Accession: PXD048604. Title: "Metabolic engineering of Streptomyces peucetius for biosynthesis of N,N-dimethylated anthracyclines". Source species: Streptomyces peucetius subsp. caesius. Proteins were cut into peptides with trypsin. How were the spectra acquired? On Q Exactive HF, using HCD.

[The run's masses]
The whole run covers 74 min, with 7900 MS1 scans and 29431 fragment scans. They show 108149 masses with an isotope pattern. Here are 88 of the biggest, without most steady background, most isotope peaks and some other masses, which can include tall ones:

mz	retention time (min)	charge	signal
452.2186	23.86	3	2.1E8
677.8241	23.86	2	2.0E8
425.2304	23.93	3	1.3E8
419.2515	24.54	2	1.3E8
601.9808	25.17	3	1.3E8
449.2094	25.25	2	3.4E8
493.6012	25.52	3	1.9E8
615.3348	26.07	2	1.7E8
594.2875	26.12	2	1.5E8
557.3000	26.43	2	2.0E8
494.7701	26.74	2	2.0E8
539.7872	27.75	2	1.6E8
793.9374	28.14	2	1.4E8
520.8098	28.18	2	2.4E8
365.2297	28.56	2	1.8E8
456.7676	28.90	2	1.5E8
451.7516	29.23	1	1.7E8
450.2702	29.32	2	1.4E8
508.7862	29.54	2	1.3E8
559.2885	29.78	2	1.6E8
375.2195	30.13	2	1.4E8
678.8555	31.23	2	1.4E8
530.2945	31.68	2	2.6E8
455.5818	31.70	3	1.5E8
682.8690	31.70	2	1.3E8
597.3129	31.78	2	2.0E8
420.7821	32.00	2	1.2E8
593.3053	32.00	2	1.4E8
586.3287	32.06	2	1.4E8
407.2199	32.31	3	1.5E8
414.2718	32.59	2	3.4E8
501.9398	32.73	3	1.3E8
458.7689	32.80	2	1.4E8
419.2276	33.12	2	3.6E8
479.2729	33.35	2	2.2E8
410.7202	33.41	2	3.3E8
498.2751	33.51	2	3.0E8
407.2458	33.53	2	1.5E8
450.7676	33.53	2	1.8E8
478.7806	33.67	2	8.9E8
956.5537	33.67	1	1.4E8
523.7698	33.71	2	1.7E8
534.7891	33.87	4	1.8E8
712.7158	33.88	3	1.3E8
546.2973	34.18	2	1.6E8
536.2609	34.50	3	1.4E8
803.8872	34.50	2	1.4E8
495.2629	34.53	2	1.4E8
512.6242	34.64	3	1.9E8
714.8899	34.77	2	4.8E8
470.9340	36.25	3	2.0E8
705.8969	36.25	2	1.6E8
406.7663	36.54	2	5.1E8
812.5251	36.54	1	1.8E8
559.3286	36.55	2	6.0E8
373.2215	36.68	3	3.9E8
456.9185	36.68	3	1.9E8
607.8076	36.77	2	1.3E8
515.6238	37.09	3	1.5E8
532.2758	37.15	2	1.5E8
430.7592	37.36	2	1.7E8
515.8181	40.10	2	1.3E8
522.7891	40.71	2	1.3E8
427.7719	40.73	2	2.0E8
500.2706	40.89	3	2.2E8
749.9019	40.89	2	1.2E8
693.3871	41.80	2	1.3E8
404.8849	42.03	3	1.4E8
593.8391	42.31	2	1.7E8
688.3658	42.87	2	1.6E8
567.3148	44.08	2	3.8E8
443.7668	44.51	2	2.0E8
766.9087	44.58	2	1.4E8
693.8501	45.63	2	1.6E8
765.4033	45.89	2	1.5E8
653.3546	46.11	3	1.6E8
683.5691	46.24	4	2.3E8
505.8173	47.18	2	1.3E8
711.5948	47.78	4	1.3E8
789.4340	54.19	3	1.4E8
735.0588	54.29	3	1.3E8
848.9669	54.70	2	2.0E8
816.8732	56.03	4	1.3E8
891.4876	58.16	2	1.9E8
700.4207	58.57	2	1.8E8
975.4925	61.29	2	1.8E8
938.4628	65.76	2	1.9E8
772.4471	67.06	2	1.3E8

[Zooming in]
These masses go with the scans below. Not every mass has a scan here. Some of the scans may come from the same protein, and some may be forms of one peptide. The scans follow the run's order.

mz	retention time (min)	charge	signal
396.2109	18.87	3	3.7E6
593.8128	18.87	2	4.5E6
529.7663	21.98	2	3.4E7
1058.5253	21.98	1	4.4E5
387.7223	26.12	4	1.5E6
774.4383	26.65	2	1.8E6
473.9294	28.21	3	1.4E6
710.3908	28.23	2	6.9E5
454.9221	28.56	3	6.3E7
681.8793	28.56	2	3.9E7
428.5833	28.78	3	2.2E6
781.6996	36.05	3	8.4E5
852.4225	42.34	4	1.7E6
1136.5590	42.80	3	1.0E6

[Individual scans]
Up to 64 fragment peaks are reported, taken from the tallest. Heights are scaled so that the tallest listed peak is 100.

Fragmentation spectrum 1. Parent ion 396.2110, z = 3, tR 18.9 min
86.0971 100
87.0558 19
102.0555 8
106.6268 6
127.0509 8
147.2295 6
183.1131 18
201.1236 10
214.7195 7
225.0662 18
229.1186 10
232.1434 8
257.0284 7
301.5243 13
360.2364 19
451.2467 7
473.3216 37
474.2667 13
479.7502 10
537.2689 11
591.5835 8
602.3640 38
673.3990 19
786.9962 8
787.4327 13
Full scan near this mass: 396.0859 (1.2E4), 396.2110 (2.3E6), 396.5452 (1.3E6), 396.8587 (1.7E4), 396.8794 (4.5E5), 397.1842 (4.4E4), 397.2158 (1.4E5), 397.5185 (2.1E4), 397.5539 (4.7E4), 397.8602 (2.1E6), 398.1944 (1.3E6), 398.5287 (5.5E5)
Peak labels: 360.2364 is y3 +GRK, 473.3216 is y4 +L, 602.3640 is y5 +E, 673.3990 is y6 +A, 787.4327 is y7 +N, 451.2467 is y8 2+ +N, 537.2689 is y10 2+ +DG, 229.1186 is b2 +LD, 201.1236 is a2, 86.0971 is L/I immonium, 87.0558 is N immonium, 102.0555 is E immonium
Plausible peptides:
1. LDGNNAELGRK - very strong, 99%
Protein: Succinate--CoA ligase [ADP-forming] subunit beta (sucC, A0ABY6IA98)

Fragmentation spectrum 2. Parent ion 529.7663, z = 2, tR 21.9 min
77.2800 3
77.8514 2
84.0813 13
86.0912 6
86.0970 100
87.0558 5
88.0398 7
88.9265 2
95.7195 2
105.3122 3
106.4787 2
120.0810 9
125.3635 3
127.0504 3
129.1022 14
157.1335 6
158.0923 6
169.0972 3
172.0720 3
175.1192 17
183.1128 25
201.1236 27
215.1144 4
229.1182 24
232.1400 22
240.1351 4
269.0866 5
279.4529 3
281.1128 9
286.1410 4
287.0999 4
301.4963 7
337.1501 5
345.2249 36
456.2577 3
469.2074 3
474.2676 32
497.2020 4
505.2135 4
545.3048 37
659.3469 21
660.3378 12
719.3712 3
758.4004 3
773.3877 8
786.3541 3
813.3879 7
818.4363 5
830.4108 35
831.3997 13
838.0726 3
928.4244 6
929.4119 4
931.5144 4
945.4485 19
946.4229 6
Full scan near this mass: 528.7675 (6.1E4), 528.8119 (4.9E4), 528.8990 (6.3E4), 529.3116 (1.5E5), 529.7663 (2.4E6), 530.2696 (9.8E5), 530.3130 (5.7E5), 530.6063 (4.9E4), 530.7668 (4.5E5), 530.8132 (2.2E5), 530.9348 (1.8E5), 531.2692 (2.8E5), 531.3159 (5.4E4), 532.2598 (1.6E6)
Compared with scan 1, this peptide measures about 128.09 Da lighter. Shared peaks include scan 1's b2. Shifted by that mass: that scan's y3 to 232.1400 (y2 here), y4 to 345.2249 (y3 here), y5 to 474.2676 (y4 here), y6 to 545.3048 (y5 here), y7 to 659.3469 (y6 here).
Peak labels: 175.1192 is y1 +R, 232.1400 is y2 +G, 345.2249 is y3 +L, 474.2676 is y4 +E, 545.3048 is y5 +A, 659.3469 is y6 +N, 773.3877 is y7 +N, 830.4108 is y8 +G, 945.4485 is y9 +D, 229.1182 is b2 +LD, 286.1410 is b3 +G, 158.0923 is y1-NH3, 215.1144 is y2-NH3, 456.2577 is y4-H2O, 813.3879 is y8-NH3, 497.2020 is b5-NH3, 201.1236 is a2, 172.0720 is GN internal, 287.0999 is DGN internal, 86.0970 is L/I immonium, 87.0558 is N immonium, 88.0398 is D immonium
Plausible peptides:
1. LDGNNAELGR - very strong, 99%
Protein: Succinate--CoA ligase [ADP-forming] subunit beta (sucC, A0ABY6IA98)

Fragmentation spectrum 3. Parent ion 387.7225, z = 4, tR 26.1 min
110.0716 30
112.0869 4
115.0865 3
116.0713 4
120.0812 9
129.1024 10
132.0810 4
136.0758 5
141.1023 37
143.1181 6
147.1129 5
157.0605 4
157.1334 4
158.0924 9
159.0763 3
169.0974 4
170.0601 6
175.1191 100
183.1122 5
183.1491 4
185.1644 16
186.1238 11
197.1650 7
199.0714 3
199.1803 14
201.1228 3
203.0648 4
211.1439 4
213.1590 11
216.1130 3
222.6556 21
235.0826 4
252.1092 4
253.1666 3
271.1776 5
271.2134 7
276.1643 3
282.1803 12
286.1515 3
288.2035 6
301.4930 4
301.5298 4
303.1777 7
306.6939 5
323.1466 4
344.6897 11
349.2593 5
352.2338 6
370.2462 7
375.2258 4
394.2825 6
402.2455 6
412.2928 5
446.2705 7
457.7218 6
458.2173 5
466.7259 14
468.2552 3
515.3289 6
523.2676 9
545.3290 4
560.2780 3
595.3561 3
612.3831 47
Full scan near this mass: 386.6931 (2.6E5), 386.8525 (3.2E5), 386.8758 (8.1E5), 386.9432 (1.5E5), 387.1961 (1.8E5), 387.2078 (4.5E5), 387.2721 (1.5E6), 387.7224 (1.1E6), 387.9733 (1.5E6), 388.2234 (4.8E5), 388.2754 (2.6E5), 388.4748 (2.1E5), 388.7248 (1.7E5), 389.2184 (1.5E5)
Peak labels: 175.1191 is y1 +R, 303.1777 is y2 +Q, 402.2455 is y3 +V, 515.3289 is y4 +L, 612.3831 is y5 +P, 306.6939 is y5 2+, 375.2258 is y6 2+ +H, 186.1238 is b1 +(+57.02)-K, 412.2928 is b3 +IL, 158.0924 is y1-NH3, 286.1515 is y2-NH3, 595.3561 is y5-NH3, 560.2780 is y10-NH3 2+, 282.1803 is b2-NH3, 141.1023 is b2-H2O 2+, 394.2825 is b3-H2O, 271.2134 is a2, 183.1122 is LS-H2O internal, 183.1491 is PL-CO internal, 185.1644 is LV-CO internal, 201.1228 is LS internal, 203.0648 is SD internal, 211.1439 is PL internal, 213.1590 is LV internal, 252.1092 is NH internal, 323.1466 is ANH internal, 110.0716 is H immonium, 112.0869 is R-NH3 immonium
Plausible peptides:
1. (+57.02)-KILSDANHPLVQR - moderate, 75%
2. K(+57.02)ILSDANHPLVQR - very weak, 15%
Protein: Succinate--CoA ligase [ADP-forming] subunit beta (sucC, A0ABY6IA98)

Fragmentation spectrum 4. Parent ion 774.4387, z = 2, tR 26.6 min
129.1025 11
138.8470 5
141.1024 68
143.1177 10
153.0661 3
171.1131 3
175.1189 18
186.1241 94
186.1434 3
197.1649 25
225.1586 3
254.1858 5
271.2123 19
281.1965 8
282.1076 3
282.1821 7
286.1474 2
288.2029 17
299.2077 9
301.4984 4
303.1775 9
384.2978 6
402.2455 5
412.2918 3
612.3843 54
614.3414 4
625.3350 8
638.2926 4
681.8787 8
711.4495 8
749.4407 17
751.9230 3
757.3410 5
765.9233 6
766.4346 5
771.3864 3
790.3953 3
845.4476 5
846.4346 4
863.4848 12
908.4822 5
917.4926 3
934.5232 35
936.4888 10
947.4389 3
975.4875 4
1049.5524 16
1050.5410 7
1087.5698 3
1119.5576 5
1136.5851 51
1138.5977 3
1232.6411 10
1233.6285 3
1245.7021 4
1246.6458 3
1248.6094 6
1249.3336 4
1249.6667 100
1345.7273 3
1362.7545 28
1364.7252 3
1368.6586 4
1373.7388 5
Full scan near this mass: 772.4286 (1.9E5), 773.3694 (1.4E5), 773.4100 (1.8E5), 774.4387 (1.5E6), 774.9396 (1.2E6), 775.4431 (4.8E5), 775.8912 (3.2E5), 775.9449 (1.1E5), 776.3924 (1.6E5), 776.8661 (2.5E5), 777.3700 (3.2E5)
Peak labels: 175.1189 is y1 +R, 303.1775 is y2 +Q, 402.2455 is y3 +V, 612.3843 is y5 +PL, 749.4407 is y6 +H, 863.4848 is y7 +N, 934.5232 is y8 +A, 1049.5524 is y9 +D, 1136.5851 is y10 +S, 1249.6667 is y11 +L, 625.3350 is y11 2+, 1362.7545 is y12 +I, 681.8787 is y12 2+, 299.2077 is b2 +K(+57.02)I, 412.2918 is b3 +L, 936.4888 is b8, 1245.7021 is b11 +PLV, 286.1474 is y2-NH3, 917.4926 is y8-NH3, 1119.5576 is y10-NH3, 1232.6411 is y11-NH3, 1345.7273 is y12-NH3, 281.1965 is b2-H2O, 282.1821 is b2-NH3, 271.2123 is a2, 384.2978 is a3, 765.9233 is precursor-NH3 2+
Plausible peptides:
1. K(+57.02)ILSDANHPLVQR - weak, 50%
2. (+57.02)-KILSDANHPLVQR - weak, 40%
Protein: Succinate--CoA ligase [ADP-forming] subunit beta (sucC, A0ABY6IA98)

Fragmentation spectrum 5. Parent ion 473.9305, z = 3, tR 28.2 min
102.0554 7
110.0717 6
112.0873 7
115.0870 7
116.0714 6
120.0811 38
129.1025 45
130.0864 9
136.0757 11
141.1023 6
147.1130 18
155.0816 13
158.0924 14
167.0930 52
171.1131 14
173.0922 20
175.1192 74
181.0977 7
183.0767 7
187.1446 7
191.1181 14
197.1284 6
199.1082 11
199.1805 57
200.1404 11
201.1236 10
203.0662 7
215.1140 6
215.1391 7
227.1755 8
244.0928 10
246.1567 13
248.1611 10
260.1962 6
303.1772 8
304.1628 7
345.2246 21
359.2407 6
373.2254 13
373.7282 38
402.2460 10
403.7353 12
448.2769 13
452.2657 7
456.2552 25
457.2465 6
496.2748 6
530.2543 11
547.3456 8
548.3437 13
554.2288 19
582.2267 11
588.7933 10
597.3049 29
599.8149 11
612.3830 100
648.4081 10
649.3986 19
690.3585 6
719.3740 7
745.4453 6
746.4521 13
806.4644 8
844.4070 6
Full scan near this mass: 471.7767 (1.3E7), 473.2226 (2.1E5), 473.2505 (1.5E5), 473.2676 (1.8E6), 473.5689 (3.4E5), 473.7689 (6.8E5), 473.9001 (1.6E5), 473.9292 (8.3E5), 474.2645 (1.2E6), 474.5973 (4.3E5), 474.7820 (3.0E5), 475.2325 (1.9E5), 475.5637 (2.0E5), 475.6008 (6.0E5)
Peak labels: 175.1192 is y1 +R, 303.1772 is y2 +Q, 402.2460 is y3 +V, 612.3830 is y5 +PL, 806.4644 is y6 +H(+57.02), 403.7353 is y6 2+, 496.2748 is y8 2+ +AN, 597.3049 is y10 2+ +SD, 227.1755 is b2 +IL, 158.0924 is y1-NH3, 588.7933 is y10-NH3 2+, 199.1805 is a2, 110.0717 is H immonium, 112.0873 is R-NH3 immonium
Plausible peptides:
1. ILSDANH(+57.02)PLVQR - strong, 90%
Protein: Succinate--CoA ligase [ADP-forming] subunit beta (sucC, A0ABY6IA98)

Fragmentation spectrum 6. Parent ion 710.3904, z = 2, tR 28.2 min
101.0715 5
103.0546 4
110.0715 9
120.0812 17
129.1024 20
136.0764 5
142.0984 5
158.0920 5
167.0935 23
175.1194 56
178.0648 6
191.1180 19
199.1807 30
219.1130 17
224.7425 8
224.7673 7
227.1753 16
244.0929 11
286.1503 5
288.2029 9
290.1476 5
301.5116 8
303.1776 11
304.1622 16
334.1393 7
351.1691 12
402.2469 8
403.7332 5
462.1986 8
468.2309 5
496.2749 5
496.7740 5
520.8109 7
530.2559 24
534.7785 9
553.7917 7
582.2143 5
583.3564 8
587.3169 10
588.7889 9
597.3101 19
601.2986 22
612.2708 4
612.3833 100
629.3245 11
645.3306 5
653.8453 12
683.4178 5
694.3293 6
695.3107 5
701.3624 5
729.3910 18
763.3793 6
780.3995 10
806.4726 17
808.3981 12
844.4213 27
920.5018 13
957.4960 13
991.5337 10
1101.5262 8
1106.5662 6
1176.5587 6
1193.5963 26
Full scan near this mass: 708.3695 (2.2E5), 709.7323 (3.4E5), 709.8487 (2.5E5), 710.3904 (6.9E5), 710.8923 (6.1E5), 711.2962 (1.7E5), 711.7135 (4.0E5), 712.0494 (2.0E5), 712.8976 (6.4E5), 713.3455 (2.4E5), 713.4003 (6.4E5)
Same neutral mass as scan 5, in a different charge state and at about the same time. Recurring here: that scan's y1, y2, y3, y5, y6, y6 2+, y8 2+ and y10 2+.
Peak labels: 175.1194 is y1 +R, 303.1776 is y2 +Q, 402.2469 is y3 +V, 612.3833 is y5 +PL, 806.4726 is y6 +H(+57.02), 403.7332 is y6 2+, 920.5018 is y7 +N, 991.5337 is y8 +A, 496.2749 is y8 2+, 1106.5662 is y9 +D, 553.7917 is y9 2+, 1193.5963 is y10 +S, 597.3101 is y10 2+, 653.8453 is y11 2+ +L, 227.1753 is b2 +IL, 808.3981 is b7, 158.0920 is y1-NH3, 286.1503 is y2-NH3, 1176.5587 is y10-NH3, 588.7889 is y10-NH3 2+, 645.3306 is y11-NH3 2+, 199.1807 is a2, 780.3995 is a7, 101.0715 is Q immonium, 110.0715 is H immonium, 496.7740 is y8 2+ M+1
Plausible peptides:
1. ILSDANH(+57.02)PLVQR - strong, 90%
Protein: Succinate--CoA ligase [ADP-forming] subunit beta (sucC, A0ABY6IA98)

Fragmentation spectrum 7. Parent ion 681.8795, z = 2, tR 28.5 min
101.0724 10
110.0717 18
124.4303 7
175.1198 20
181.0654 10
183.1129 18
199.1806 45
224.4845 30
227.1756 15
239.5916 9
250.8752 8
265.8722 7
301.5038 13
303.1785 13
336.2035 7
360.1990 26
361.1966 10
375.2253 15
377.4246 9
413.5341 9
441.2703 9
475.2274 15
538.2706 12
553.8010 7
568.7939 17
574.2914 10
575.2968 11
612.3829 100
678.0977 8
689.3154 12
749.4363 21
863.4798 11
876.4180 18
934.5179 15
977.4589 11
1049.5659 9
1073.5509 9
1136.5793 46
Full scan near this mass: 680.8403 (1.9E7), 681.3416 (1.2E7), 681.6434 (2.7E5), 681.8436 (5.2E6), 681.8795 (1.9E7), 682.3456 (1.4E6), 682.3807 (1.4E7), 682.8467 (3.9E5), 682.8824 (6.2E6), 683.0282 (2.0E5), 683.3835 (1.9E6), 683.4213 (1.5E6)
Compared with scan 6, the neutral mass is about 57.02 Da lighter. Recurring here: scan 6's b2, y1, y2 and y5. Shifted by that mass, divided by the ion's charge: that scan's y6 to 749.4363, y6 2+ to 375.2253, y7 to 863.4798, y8 to 934.5179, y9 to 1049.5659.
Peak labels: 175.1198 is y1 +R, 303.1785 is y2 +Q, 612.3829 is y5 +PLV, 749.4363 is y6 +H, 375.2253 is y6 2+, 863.4798 is y7 +N, 934.5179 is y8 +A, 1049.5659 is y9 +D, 1136.5793 is y10 +S, 568.7939 is y10 2+, 227.1756 is b2 +IL, 199.1806 is a2, 101.0724 is Q immonium, 110.0717 is H immonium
Plausible peptides:
1. ILSDANHPLVQR - very strong, 99%
Protein: Succinate--CoA ligase [ADP-forming] subunit beta (sucC, A0ABY6IA98)

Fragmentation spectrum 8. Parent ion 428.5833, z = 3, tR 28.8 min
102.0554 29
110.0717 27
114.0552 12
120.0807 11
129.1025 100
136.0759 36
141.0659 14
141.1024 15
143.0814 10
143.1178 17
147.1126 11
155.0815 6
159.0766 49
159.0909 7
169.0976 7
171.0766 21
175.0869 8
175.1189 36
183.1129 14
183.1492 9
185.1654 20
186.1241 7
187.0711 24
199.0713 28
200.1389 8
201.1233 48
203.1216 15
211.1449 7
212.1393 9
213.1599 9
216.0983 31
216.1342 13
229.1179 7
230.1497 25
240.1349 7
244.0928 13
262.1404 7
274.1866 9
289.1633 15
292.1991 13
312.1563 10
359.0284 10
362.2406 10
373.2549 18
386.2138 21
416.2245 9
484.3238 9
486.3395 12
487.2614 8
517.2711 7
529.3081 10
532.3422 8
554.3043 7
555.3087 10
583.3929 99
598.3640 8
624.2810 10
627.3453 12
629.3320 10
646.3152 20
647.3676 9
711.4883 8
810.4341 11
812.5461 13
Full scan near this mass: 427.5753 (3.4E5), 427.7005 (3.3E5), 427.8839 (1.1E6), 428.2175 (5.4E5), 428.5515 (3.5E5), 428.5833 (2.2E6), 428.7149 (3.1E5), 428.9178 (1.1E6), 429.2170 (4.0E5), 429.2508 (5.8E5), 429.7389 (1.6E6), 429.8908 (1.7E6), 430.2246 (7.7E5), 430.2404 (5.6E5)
Peak labels: 175.1189 is y1 +R, 274.1866 is y2 +V, 373.2549 is y3 +V, 486.3395 is y4 +L, 583.3929 is y5 +P, 292.1991 is y5 2+, 711.4883 is y6 +K, 244.0928 is b2 +(+57.02)-GE, 555.3087 is b10 2+, 216.0983 is a2, 102.0554 is E immonium
Plausible peptides:
1. (+57.02)-GEEVTKPLVVR - weak, 50%
2. GE(+57.02)EVTKPLVVR - very weak, 10%
3. GEE(+57.02)VTKPLVVR - very weak, 5%
Protein: Succinate--CoA ligase [ADP-forming] subunit beta (sucC, A0ABY6IA98), if the peptide is right

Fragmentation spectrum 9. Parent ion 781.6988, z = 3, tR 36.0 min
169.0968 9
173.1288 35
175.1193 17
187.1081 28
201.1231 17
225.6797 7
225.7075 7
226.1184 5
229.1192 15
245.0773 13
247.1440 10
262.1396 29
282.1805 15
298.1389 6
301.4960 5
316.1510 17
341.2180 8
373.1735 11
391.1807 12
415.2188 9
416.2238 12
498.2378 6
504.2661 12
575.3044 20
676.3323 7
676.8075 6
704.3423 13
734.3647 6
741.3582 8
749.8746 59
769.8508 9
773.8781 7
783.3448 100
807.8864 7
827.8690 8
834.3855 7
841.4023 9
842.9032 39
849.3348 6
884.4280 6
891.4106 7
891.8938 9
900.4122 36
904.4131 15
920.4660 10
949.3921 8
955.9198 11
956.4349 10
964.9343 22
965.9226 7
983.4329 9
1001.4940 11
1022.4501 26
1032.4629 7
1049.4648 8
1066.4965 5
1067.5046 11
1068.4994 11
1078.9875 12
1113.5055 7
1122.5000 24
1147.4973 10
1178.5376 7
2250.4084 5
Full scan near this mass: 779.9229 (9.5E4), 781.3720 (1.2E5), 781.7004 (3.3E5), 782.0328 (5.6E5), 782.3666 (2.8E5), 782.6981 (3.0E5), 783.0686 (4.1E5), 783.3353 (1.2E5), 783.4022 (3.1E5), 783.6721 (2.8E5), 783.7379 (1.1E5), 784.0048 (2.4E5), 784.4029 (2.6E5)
Peak labels: 262.1396 is y2 +DK, 391.1807 is y3 +E, 504.2661 is y4 +L, 575.3044 is y5 +A, 704.3423 is y6 +E, 841.4023 is y7 +H, 1067.5046 is y9 +PE, 676.3323 is y11 2+ +RQ, 749.8746 is y12 2+ +F, 842.9032 is y14 2+ +AD, 900.4122 is y15 2+ +N(+0.98), 964.9343 is y16 2+ +E, 1022.4501 is y17 2+ +D, 1078.9875 is y18 2+ +L, 1122.5000 is y19 2+ +S, 187.1081 is b2 +VS, 415.2188 is b4 +LD, 373.1735 is y3-H2O, 1178.5376 is y10-NH3, 741.3582 is y12-NH3 2+, 834.3855 is y14-NH3 2+, 891.4106 is y15-H2O 2+, 891.8938 is y15-NH3 2+, 955.9198 is y16-H2O 2+, 956.4349 is y16-NH3 2+, 1113.5055 is y19-H2O 2+, 169.0968 is b2-H2O, 282.1805 is b3-H2O, 1032.4629 is b18-H2O 2+, 173.1288 is SL-CO internal, 201.1231 is SL internal, 226.1184 is QP internal, 229.1192 is LD internal, 245.0773 is DE internal, 298.1389 is SLD-H2O internal, 316.1510 is SLD internal, 1068.4994 is y9 M+1
Plausible peptides:
1. VSLDEN(+0.98)ADFRQPEHEALEDK - very strong, 99%
Protein: Succinate--CoA ligase [ADP-forming] subunit beta (sucC, A0ABY6IA98)

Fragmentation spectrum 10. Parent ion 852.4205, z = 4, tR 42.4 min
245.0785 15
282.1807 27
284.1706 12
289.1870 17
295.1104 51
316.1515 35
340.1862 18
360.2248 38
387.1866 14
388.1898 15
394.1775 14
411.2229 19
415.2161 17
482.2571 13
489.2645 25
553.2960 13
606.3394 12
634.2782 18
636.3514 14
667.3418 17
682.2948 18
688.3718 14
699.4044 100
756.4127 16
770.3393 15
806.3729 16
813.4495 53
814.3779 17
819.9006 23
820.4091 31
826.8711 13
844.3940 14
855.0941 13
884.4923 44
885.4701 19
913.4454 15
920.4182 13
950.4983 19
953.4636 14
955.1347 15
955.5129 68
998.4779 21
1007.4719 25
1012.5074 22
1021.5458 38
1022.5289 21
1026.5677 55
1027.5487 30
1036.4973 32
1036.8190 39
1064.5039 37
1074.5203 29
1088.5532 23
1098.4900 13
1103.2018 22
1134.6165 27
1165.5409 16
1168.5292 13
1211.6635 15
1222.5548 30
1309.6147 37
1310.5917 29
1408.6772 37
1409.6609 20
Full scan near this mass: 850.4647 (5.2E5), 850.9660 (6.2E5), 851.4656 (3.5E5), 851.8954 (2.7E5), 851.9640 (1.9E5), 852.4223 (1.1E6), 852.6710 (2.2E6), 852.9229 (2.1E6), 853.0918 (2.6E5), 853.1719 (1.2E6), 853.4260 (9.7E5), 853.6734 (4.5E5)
Peak labels: 289.1870 is y3 +AAK, 360.2248 is y4 +A, 489.2645 is y5 +E, 699.4044 is y7 +PL, 813.4495 is y8 +N, 884.4923 is y9 +A, 955.5129 is y10 +A, 1026.5677 is y11 +A, 1211.6635 is y12 +K(+57.02), 606.3394 is y12 2+, 855.0941 is y23 3+, 955.1347 is y26 3+ +NAD, 1036.4973 is y28 3+ +DE, 1103.2018 is y30 3+ +SL, 415.2161 is b4, 1098.4900 is b19 2+, 282.1807 is b3-H2O, 316.1515 is SLD internal, 340.1862 is PLE internal, 411.2229 is PLEA internal, 482.2571 is PLEAA internal, 553.2960 is PLEAAA internal
Plausible peptides:
1. VSLDENADFRQPEHEALEDK(+57.02)AAANPLEAAAK - very weak, 35%
Protein: Succinate--CoA ligase [ADP-forming] subunit beta (sucC, A0ABY6IA98), if the peptide is right

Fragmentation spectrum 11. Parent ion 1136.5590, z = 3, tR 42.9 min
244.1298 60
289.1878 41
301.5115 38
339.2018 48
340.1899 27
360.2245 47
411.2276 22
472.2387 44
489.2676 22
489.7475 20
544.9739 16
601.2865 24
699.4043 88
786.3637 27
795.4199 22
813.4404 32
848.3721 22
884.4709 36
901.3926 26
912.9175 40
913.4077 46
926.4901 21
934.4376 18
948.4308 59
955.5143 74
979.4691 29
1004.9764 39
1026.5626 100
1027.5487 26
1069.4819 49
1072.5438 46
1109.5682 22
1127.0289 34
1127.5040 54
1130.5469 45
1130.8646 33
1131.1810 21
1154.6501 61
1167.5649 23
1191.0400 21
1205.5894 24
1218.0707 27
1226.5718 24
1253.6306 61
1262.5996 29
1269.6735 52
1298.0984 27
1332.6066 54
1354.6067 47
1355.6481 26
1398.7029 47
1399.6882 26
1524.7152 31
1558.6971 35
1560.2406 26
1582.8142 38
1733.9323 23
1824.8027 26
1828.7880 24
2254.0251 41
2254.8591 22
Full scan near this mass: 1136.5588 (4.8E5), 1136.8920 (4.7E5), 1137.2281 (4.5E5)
Peak labels: -
Plausible peptides: unknown

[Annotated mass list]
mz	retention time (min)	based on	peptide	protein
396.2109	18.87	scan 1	LDGNNAELGRK	sucC
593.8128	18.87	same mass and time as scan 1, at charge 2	LDGNNAELGRK	sucC
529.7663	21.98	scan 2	LDGNNAELGR	sucC
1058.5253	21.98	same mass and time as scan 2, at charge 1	LDGNNAELGR	sucC
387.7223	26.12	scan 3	(+57.02)-KILSDANHPLVQR (site uncertain)	sucC
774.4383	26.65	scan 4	K(+57.02)ILSDANHPLVQR (site uncertain)	sucC
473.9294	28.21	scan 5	ILSDANH(+57.02)PLVQR	sucC
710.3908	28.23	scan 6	ILSDANH(+57.02)PLVQR	sucC
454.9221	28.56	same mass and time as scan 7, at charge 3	ILSDANHPLVQR	sucC
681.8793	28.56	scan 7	ILSDANHPLVQR	sucC
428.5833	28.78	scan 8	(+57.02)-GEEVTKPLVVR (uncertain)	sucC, if the peptide is right
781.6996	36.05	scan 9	VSLDEN(+0.98)ADFRQPEHEALEDK	sucC
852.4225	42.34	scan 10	VSLDENADFRQPEHEALEDK(+57.02)AAANPLEAAAK (only a guess)	sucC, if the peptide is right
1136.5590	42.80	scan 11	unknown	-

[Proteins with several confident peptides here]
- Scans 1, 2, 3, 4, 5, 6, 7 and 9: 5 peptides of Succinate--CoA ligase [ADP-forming] subunit beta (sucC, A0ABY6IA98). These scans cover residues 209-228 and 352-374 of its 393 residues. Scans 8 and 10 may belong here too.